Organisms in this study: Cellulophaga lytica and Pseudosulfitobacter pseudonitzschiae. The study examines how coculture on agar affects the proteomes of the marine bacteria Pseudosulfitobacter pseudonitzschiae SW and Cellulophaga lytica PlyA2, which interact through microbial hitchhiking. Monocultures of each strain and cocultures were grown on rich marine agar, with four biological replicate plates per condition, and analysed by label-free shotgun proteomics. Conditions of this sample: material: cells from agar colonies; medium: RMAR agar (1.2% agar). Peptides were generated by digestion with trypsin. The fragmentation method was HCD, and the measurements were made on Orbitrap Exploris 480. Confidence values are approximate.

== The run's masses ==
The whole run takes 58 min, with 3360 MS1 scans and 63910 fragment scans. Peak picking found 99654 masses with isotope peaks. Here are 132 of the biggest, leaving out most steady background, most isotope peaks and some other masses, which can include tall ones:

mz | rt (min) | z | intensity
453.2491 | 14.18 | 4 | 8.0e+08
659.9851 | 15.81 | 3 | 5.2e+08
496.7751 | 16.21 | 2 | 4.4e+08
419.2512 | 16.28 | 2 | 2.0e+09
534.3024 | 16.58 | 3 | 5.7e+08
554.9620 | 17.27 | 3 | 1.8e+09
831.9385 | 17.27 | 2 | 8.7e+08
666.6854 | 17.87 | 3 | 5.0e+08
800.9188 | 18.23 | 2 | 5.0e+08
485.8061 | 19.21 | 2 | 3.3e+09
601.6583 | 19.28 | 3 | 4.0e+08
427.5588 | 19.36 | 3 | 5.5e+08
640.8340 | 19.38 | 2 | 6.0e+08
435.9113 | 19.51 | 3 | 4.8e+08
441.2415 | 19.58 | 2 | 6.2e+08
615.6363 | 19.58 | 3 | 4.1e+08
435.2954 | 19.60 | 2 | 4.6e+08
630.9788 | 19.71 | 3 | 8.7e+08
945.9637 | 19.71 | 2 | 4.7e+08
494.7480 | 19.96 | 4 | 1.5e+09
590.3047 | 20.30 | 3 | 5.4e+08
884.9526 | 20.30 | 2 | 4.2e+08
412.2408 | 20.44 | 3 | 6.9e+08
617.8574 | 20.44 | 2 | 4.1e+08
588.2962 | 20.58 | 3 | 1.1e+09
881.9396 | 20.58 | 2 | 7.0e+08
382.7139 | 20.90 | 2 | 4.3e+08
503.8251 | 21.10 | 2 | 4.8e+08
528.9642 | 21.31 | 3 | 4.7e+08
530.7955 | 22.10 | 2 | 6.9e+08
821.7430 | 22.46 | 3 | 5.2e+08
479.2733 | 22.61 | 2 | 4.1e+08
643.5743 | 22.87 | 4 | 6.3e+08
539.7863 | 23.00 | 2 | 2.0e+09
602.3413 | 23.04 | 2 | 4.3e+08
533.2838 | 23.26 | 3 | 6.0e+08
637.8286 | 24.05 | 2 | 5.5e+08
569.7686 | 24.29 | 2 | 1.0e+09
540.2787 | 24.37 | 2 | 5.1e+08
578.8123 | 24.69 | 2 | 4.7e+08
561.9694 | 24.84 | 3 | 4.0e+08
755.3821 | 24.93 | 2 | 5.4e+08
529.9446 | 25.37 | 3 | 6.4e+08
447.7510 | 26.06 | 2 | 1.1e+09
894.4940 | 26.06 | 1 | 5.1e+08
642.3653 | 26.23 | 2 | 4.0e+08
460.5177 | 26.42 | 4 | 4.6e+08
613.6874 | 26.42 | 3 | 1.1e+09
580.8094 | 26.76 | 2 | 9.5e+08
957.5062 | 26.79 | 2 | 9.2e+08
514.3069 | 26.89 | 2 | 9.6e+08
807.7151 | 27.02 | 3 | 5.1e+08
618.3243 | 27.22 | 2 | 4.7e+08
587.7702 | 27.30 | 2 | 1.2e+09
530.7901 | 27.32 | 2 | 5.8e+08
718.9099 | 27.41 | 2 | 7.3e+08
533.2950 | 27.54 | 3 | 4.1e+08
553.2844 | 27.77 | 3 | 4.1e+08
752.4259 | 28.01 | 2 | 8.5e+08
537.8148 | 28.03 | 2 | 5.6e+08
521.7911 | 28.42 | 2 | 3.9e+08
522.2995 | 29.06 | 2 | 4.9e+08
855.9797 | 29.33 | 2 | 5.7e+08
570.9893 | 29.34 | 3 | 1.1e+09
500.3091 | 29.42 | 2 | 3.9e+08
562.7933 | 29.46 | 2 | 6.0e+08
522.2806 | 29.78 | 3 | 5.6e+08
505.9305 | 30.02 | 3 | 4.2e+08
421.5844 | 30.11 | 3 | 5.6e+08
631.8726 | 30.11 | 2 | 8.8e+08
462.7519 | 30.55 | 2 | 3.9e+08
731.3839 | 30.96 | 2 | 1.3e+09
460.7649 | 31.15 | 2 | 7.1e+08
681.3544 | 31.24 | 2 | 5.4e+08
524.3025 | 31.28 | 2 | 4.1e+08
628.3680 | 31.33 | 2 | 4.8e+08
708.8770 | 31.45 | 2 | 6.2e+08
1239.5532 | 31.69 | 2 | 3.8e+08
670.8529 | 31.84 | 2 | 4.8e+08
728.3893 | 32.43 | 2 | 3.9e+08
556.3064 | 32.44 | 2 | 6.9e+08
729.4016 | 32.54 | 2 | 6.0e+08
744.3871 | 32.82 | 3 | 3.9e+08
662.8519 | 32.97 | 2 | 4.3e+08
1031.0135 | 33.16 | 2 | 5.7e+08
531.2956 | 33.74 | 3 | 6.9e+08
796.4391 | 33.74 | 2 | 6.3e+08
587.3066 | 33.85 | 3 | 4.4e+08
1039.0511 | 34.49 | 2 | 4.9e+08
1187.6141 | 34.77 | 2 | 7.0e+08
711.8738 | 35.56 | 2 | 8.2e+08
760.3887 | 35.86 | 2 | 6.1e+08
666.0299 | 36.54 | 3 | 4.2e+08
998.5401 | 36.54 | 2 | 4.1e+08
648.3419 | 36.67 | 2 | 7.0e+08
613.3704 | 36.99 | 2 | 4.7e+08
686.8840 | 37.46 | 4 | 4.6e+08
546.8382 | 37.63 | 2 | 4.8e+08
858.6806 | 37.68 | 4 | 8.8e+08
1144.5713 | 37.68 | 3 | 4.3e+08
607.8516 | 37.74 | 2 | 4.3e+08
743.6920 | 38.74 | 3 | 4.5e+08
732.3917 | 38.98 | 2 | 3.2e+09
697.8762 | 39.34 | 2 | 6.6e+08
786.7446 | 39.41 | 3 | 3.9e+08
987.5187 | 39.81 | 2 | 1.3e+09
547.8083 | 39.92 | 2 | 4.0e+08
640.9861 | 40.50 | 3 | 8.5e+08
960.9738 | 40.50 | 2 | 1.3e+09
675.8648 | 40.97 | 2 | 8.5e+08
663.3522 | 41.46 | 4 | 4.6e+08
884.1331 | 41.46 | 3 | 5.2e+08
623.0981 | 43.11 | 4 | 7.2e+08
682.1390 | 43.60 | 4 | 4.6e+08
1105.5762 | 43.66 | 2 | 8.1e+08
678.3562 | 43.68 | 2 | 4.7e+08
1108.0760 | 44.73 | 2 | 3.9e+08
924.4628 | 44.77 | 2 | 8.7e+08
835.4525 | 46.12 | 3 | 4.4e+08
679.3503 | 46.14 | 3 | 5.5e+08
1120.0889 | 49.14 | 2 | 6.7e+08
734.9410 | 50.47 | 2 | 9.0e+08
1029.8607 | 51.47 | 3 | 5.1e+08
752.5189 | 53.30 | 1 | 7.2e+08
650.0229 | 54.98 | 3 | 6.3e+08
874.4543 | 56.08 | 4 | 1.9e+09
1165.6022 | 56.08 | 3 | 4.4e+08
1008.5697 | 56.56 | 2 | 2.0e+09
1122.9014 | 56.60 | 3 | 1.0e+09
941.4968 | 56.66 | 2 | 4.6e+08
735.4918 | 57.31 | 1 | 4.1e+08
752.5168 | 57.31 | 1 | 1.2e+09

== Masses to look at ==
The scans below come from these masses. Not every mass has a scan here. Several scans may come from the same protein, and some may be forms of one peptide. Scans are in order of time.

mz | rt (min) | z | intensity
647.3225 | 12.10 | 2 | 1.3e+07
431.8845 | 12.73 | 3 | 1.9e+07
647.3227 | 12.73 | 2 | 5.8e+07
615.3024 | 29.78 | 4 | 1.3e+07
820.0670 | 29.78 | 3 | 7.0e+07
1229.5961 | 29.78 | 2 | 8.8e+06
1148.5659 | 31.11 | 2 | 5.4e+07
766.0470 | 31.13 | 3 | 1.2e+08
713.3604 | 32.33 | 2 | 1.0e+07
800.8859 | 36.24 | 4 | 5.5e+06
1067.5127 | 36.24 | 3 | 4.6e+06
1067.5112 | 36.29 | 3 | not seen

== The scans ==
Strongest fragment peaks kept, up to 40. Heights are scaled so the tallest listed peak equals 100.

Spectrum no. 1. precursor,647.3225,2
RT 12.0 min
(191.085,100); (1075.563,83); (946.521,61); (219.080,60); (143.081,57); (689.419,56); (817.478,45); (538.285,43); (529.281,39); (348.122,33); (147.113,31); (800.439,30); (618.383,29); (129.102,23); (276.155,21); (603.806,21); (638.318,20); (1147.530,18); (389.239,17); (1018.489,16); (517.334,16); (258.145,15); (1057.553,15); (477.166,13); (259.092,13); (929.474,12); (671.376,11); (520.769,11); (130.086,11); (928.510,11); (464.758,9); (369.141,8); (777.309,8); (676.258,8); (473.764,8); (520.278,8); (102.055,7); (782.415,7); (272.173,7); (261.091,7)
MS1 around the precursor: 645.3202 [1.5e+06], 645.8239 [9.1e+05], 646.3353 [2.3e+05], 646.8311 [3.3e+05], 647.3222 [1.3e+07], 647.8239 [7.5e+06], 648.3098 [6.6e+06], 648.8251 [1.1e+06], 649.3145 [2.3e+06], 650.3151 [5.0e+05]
Fragment matches: y(1) 147.113, y(2) 276.155, y(3) 389.239, y(4) 517.334, y(5) 618.383, y(6) 689.419, y(7) 817.478, y(8) 946.521, y(8)(2+) 473.764, y(9) 1075.563, y(9)(2+) 538.285, y(10)(2+) 603.806, b(2) 219.080, b(3) 348.122, b(4) 477.166, b(6) 676.258, b(7) 777.309, b(9) 1018.489, b(10) 1147.530, y(1)-H2O 129.102, y(1)-NH3 130.086, y(2)-H2O 258.145, y(8)-H2O 928.510, y(8)-H2O(2+) 464.758, y(9)-H2O 1057.553, y(9)-H2O(2+) 529.281, a(2) 191.085, precursor-H2O(2+) 638.318, internal EE 259.092, internal ME 261.091, imm. E 102.055
Best hit: SMEEQATKIEK
Posterior probability: 99%
Other contenders: -

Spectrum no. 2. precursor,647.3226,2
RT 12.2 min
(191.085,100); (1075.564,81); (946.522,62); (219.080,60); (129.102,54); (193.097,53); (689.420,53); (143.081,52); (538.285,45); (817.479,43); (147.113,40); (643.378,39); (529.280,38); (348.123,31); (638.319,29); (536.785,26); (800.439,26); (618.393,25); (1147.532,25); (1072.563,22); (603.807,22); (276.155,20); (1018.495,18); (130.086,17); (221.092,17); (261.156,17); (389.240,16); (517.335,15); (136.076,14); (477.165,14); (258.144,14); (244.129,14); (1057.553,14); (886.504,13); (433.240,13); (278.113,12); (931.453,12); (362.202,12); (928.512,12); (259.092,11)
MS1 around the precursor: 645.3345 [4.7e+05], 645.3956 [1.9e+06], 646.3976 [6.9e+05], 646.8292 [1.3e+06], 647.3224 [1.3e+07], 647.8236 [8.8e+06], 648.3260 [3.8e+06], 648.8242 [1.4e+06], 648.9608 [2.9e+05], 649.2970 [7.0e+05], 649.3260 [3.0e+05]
Same precursor as scan 1 and at about the same time. Recurring here: scan 1's y(3), y(4), y(6), y(7), y(8), y(9), y(9)(2+) and y(10)(2+).
Fragment matches: y(1) 147.113, y(2) 276.155, y(3) 389.240, y(4) 517.335, y(6) 689.420, y(7) 817.479, y(8) 946.522, y(9) 1075.564, y(9)(2+) 538.285, y(10)(2+) 603.807, b(2) 219.080, b(3) 348.123, b(4) 477.165, b(9) 1018.495, b(10) 1147.532, y(1)-H2O 129.102, y(1)-NH3 130.086, y(2)-H2O 258.144, y(8)-H2O 928.512, y(9)-H2O 1057.553, y(9)-H2O(2+) 529.280, a(2) 191.085, precursor-H2O(2+) 638.319, internal EE 259.092
Best hit: SMEEQATKIEK
Posterior probability: 99%
Other contenders: -

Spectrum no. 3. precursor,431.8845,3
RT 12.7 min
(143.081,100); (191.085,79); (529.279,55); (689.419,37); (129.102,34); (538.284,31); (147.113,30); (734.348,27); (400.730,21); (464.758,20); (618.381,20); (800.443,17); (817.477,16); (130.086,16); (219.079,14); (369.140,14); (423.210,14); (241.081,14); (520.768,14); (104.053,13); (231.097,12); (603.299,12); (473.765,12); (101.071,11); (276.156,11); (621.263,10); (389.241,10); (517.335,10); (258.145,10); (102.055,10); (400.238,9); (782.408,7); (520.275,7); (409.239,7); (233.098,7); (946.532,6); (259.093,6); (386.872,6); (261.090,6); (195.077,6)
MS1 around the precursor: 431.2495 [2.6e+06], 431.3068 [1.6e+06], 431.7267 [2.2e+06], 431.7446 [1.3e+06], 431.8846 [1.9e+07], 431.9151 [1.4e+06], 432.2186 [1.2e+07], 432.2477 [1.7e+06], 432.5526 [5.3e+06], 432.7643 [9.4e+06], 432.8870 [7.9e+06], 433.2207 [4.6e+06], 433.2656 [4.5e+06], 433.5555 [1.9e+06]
Same neutral mass as scan 2, in a different charge state. Recurring here: that scan's b(2), y(1), y(2), y(3), y(4), y(6), y(7) and y(9)(2+).
Fragment matches: y(1) 147.113, y(2) 276.156, y(3) 389.241, y(4) 517.335, y(5) 618.381, y(6) 689.419, y(7) 817.477, y(7)(2+) 409.239, y(8)(2+) 473.765, y(9)(2+) 538.284, b(2) 219.079, y(1)-H2O 129.102, y(1)-NH3 130.086, y(2)-H2O 258.145, y(7)-NH3 800.443, y(7)-H2O(2+) 400.238, y(7)-NH3(2+) 400.730, y(8)-H2O(2+) 464.758, y(9)-H2O(2+) 529.279, a(2) 191.085, internal EE-CO 231.097, internal ME-CO 233.098, internal EE-H2O 241.081, internal EE 259.093, internal ME 261.090, imm. Q 101.071, imm. E 102.055, imm. M 104.053
Best hit: SMEEQATKIEK
Posterior probability: 99%
Other contenders: -

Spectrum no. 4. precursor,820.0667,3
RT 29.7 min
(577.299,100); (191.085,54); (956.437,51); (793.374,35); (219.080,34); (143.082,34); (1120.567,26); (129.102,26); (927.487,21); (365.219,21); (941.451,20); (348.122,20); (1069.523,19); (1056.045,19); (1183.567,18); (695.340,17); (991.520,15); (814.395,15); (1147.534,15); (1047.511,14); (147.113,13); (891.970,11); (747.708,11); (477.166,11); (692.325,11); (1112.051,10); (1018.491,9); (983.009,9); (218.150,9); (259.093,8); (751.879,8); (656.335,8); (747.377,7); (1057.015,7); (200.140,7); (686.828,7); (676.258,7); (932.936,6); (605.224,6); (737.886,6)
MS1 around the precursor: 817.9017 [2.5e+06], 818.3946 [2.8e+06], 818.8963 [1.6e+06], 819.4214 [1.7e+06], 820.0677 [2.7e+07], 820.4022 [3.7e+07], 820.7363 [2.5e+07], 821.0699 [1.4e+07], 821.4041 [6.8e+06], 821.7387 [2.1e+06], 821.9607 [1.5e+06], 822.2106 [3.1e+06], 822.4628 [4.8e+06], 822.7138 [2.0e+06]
Relative to scan 3, the neutral mass is about 1164.55 Da heavier. Shared peaks include scan 3's b(2) and y(1). Moved by the same mass, divided by the ion's charge: scan 3's y(7)(2+) to 991.520 (y(17)(2+) here), y(8)(2+) to 1056.045 (y(18)(2+) here), y(9)(2+) to 1120.567 (y(19)(2+) here).
Fragment matches: y(1) 147.113, y(2) 218.150, y(3) 365.219, y(5) 577.299, y(6) 692.325, y(7) 793.374, y(8) 956.437, y(9) 1069.523, y(10) 1183.567, y(11)(2+) 656.335, y(15)(2+) 891.970, y(16)(2+) 927.487, y(17)(2+) 991.520, y(18)(2+) 1056.045, y(19)(2+) 1120.567, y(19)(3+) 747.377, b(2) 219.080, b(3) 348.122, b(4) 477.166, b(5) 605.224, b(6) 676.258, b(9) 1018.491, b(10) 1147.534, b(12)(2+) 695.340, b(13)(2+) 751.879, b(16)(2+) 941.451, y(1)-H2O 129.102, y(2)-H2O 200.140, y(17)-NH3(2+) 983.009, y(19)-NH3(2+) 1112.051, b(12)-NH3(2+) 686.828, b(16)-NH3(2+) 932.936, a(2) 191.085, precursor-NH3(3+) 814.395, internal EE 259.093, y(19)(3+) M+1 747.708
Best hit: SMEEQATKIEKNLYTDPDFAK
Posterior probability: 99%
Other contenders: -

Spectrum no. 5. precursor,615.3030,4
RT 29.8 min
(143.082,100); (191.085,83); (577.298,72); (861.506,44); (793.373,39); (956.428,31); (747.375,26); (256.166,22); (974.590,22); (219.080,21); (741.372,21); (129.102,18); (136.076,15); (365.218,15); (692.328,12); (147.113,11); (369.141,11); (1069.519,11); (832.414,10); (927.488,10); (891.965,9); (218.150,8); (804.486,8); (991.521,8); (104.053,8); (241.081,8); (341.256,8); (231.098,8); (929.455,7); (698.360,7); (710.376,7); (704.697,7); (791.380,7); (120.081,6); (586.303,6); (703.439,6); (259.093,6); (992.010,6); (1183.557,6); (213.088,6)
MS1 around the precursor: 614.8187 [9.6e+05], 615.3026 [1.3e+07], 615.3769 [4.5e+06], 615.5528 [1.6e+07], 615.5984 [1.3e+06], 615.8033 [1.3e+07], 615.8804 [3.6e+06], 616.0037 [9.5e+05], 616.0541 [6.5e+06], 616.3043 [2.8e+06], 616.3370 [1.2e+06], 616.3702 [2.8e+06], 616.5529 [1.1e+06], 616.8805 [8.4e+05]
The same neutral mass as scan 4, at another charge and at about the same time. Recurring here: that scan's y(7), y(8), y(9), y(10), y(15)(2+), y(16)(2+), y(17)(2+) and y(19)(3+).
Fragment matches: y(1) 147.113, y(2) 218.150, y(3) 365.218, y(5) 577.298, y(6) 692.328, y(7) 793.373, y(8) 956.428, y(9) 1069.519, y(10) 1183.557, y(15)(2+) 891.965, y(16)(2+) 927.488, y(17)(2+) 991.521, y(19)(3+) 747.375, b(2) 219.080, y(1)-H2O 129.102, a(2) 191.085, internal DP 213.088, internal EE-CO 231.098, internal EE-H2O 241.081, internal EE 259.093, imm. M 104.053, imm. F 120.081, imm. Y 136.076
Best hit: SMEEQATKIEKNLYTDPDFAK
Posterior probability: 99%
Other contenders: -
Apparently also in the isolation window: VGVLGTTGTILAK (2+), giving b(3) 256.166, y(7) 703.439, y(8) 804.486, y(9) 861.506, y(10) 974.590

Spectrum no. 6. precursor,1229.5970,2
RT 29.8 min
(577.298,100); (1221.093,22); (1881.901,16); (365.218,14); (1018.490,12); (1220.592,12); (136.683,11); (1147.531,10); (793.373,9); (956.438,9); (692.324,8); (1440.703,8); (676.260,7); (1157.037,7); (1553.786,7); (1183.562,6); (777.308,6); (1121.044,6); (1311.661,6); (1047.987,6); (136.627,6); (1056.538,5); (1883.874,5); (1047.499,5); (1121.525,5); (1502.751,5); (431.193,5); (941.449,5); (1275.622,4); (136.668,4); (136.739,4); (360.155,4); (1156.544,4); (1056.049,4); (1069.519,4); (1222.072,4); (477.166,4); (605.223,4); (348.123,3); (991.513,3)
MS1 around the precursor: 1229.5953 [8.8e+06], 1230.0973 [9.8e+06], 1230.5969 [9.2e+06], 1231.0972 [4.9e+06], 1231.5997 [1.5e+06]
Same neutral mass as scan 4, at another charge and at about the same time. The peaks in common include that scan's y(3), y(5), y(6), y(7), y(8), y(9), y(10) and y(17)(2+).
Fragment matches: y(3) 365.218, y(5) 577.298, y(6) 692.324, y(7) 793.373, y(8) 956.438, y(9) 1069.519, y(10) 1183.562, y(11) 1311.661, y(12) 1440.703, y(13) 1553.786, y(17)(2+) 991.513, b(3) 348.123, b(4) 477.166, b(5) 605.223, b(6) 676.260, b(7) 777.308, b(9) 1018.490, b(10) 1147.531, b(11) 1275.622, b(13) 1502.751, b(16) 1881.901, b(16)(2+) 941.449, b(20)(2+) 1156.544, precursor-H2O(2+) 1220.592, precursor-NH3(2+) 1221.093, internal PDF 360.155, internal PDFA 431.193, b(20)(2+) M+1 1157.037
Best hit: SMEEQATKIEKNLYTDPDFAK
Posterior probability: 99%
Other contenders: -

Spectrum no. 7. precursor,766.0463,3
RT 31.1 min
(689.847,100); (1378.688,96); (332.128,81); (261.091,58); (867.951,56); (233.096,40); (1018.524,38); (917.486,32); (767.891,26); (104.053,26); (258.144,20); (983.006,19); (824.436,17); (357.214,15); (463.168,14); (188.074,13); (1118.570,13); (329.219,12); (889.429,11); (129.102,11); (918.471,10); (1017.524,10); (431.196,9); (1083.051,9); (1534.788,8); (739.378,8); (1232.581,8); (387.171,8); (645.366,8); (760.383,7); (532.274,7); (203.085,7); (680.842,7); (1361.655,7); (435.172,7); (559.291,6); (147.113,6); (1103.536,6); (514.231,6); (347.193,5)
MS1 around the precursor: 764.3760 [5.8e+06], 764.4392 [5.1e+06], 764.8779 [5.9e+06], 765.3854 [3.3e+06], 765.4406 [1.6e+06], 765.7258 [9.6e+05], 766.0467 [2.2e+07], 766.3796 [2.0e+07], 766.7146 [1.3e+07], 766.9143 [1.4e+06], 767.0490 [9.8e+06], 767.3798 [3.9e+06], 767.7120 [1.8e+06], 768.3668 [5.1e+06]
Fragment matches: y(1) 147.113, y(3) 347.193, y(5) 532.274, y(7) 760.383, y(8) 889.429, y(9) 1017.524, y(10) 1118.570, y(12) 1378.688, y(12)(2+) 689.847, y(13)(2+) 739.378, y(14) 1534.788, y(14)(2+) 767.891, y(15)(2+) 824.436, y(16)(2+) 867.951, y(17)(2+) 917.486, y(18)(2+) 983.006, y(19)(2+) 1018.524, y(20)(2+) 1083.051, b(2) 261.091, b(3) 332.128, b(4) 463.168, y(1)-H2O 129.102, y(2)-H2O 258.144, y(12)-NH3 1361.655, y(12)-H2O(2+) 680.842, a(2) 233.096, a(4) 435.172, internal AM 203.085, internal VSLG 357.214, internal EAMV 431.196, imm. M 104.053
Best hit: MEAMVSLGVPYTKEDIANAEK
Posterior probability: 99%
Other contenders: -

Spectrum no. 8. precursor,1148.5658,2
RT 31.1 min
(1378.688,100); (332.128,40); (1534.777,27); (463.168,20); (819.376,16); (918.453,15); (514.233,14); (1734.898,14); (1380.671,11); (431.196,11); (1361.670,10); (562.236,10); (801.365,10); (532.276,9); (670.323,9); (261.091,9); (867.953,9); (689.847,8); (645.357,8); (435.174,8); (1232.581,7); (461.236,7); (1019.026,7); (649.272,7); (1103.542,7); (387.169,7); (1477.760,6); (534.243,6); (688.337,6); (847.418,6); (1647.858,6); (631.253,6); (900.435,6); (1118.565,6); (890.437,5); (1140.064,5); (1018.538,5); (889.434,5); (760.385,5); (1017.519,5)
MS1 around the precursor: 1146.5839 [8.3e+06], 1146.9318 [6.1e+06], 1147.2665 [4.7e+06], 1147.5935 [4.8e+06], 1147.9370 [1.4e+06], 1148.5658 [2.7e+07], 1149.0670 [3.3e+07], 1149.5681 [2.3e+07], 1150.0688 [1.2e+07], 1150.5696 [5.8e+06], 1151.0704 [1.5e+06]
The same neutral mass as scan 7, in a different charge state and at about the same time. The peaks in common include scan 7's y(7), y(8), y(9), y(10), y(12), y(12)(2+), y(14) and y(16)(2+).
Fragment matches: y(4) 461.236, y(5) 532.276, y(6) 645.357, y(7) 760.385, y(8) 889.434, y(9) 1017.519, y(10) 1118.565, y(12) 1378.688, y(12)(2+) 689.847, y(13) 1477.760, y(14) 1534.777, y(15) 1647.858, y(16) 1734.898, y(16)(2+) 867.953, b(2) 261.091, b(3) 332.128, b(4) 463.168, b(5) 562.236, b(6) 649.272, b(8) 819.376, b(9) 918.453, y(12)-NH3 1361.670, b(6)-H2O 631.253, b(8)-H2O 801.365, b(9)-H2O 900.435, a(4) 435.174, a(5) 534.243, precursor-NH3(2+) 1140.064, internal EAMV 431.196, y(8) M+1 890.437
Best hit: MEAMVSLGVPYTKEDIANAEK
Posterior probability: 99%
Other contenders: -

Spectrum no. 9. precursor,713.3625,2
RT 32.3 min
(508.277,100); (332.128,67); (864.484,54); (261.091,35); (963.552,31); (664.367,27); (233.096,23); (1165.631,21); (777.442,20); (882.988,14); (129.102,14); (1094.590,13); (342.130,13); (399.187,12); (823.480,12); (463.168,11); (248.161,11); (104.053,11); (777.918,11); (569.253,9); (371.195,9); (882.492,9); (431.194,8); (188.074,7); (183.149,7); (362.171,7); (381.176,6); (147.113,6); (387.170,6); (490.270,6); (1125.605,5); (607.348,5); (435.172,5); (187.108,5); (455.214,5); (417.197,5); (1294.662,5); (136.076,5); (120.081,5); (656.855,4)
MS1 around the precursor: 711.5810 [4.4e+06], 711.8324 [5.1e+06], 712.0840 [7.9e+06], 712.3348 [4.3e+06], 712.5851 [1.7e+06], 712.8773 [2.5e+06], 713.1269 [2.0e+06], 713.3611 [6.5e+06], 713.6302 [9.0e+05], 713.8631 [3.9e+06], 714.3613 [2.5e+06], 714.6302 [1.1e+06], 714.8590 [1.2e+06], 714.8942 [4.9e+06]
Against scan 8, this peptide measures about 870.41 Da lighter. Shared peaks include that scan's b(2), b(3) and b(4). Moved by the same mass: scan 8's y(9) to 147.113 (y(1) here), y(10) to 248.161 (y(2) here), y(12) to 508.277 (y(4) here), y(13) to 607.348 (y(5) here), y(14) to 664.367 (y(6) here).
Fragment matches: y(1) 147.113, y(2) 248.161, y(4) 508.277, y(5) 607.348, y(6) 664.367, y(8) 864.484, y(9) 963.552, y(10) 1094.590, y(11) 1165.631, y(12) 1294.662, b(2) 261.091, b(3) 332.128, b(4) 463.168, y(1)-H2O 129.102, y(4)-H2O 490.270, a(2) 233.096, a(4) 435.172, internal VS 187.108, internal PYT 362.171, internal EAMV 431.194, imm. M 104.053, imm. Y 136.076
Best hit: MEAMVSLGVPYTK
Posterior probability: 99%
Other contenders: -

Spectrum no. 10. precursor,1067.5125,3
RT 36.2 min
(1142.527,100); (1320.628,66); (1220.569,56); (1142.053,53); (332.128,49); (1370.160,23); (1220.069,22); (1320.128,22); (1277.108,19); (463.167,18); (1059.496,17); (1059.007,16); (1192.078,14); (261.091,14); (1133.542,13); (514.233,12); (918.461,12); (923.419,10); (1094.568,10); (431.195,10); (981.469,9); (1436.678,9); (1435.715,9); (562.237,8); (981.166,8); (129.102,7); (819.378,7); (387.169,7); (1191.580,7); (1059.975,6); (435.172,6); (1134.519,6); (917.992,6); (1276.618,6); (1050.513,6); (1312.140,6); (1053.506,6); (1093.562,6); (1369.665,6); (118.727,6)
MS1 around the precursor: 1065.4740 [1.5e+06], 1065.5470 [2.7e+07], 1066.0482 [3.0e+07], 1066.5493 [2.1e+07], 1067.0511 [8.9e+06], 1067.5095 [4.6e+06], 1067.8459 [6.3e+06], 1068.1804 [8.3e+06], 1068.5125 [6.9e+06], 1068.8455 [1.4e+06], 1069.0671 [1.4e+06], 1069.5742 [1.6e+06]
Relative to scan 7, the neutral mass is about 904.40 Da heavier. Recurring here: that scan's b(2), b(3) and b(4). Moved by the same mass, divided by the ion's charge: that scan's y(5) to 1436.678 (y(13) here), y(12)(2+) to 1142.053 (y(20)(2+) here), y(13)(2+) to 1191.580 (y(21)(2+) here), y(14)(2+) to 1220.069 (y(22)(2+) here), y(15)(2+) to 1276.618 (y(23)(2+) here).
Fragment matches: y(8) 923.419, y(13) 1436.678, y(20)(2+) 1142.053, y(21)(2+) 1191.580, y(22)(2+) 1220.069, y(23)(2+) 1276.618, y(24)(2+) 1320.128, y(25)(2+) 1369.665, b(2) 261.091, b(3) 332.128, b(4) 463.167, b(5) 562.237, b(8) 819.378, b(17)(2+) 918.461, y(1)-H2O 129.102, y(20)-NH3(2+) 1133.542, a(4) 435.172, internal EAMV 431.195, y(21)(2+) M+1 1192.078, y(22)(2+) M+1 1220.569, y(24)(2+) M+1 1320.628
Best hit: MEAMVSLGVPYTKEDIANAEKSMEEQATK
Posterior probability: 90%
Other contenders: -

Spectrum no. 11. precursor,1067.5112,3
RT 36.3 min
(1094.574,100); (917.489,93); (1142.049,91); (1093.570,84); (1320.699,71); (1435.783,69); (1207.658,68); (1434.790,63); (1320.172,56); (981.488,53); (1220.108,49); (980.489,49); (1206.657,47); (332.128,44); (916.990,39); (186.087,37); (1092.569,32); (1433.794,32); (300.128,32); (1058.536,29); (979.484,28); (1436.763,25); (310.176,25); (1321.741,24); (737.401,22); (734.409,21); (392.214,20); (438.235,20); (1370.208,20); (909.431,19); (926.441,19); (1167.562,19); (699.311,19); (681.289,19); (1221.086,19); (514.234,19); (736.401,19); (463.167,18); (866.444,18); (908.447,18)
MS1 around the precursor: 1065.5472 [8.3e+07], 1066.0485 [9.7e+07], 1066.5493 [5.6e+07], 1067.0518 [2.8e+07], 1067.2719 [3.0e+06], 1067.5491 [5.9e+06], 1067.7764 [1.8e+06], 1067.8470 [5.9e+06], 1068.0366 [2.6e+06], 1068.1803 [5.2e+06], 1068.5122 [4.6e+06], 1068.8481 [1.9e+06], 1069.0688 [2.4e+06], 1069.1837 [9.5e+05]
The same precursor as scan 10 and at about the same time. Shared peaks include scan 10's b(3), b(4) and y(20)(2+).
Fragment matches: y(20)(2+) 1142.049, y(22)(2+) 1220.108, y(24)(2+) 1320.172, b(3) 332.128, b(4) 463.167, b(17)-H2O(2+) 909.431
Best hit: MEAMVSLGVPYTKEDIANAEKSMEEQATK
Posterior probability: 60%
Other contenders: none of these (confidence 40%)

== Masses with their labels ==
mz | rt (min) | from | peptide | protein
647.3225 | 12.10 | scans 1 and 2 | SMEEQATKIEK | cytochrome-c oxidase (F0RE97)
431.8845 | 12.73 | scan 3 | SMEEQATKIEK | cytochrome-c oxidase (F0RE97)
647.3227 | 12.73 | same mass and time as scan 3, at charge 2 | SMEEQATKIEK | cytochrome-c oxidase (F0RE97)
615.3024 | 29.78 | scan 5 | SMEEQATKIEKNLYTDPDFAK | cytochrome-c oxidase (F0RE97)
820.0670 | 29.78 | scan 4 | SMEEQATKIEKNLYTDPDFAK | cytochrome-c oxidase (F0RE97)
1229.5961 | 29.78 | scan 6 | SMEEQATKIEKNLYTDPDFAK | cytochrome-c oxidase (F0RE97)
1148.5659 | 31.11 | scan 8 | MEAMVSLGVPYTKEDIANAEK | cytochrome-c oxidase (F0RE97)
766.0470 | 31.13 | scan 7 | MEAMVSLGVPYTKEDIANAEK | cytochrome-c oxidase (F0RE97)
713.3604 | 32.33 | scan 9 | MEAMVSLGVPYTK | cytochrome-c oxidase (F0RE97)
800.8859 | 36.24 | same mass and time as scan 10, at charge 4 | MEAMVSLGVPYTKEDIANAEKSMEEQATK | cytochrome-c oxidase (F0RE97)
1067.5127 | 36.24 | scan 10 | MEAMVSLGVPYTKEDIANAEKSMEEQATK | cytochrome-c oxidase (F0RE97)
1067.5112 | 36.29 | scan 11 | MEAMVSLGVPYTKEDIANAEKSMEEQATK (uncertain) | cytochrome-c oxidase (F0RE97), if the peptide is right

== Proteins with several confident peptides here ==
- Scans 1, 2, 3, 4, 5, 6, 7, 8, 9 and 10: 5 peptides of cytochrome-c oxidase (Celly_2050, F0RE97). These scans cover residues 641-682 of its 732 residues. Scan 11 may belong here too.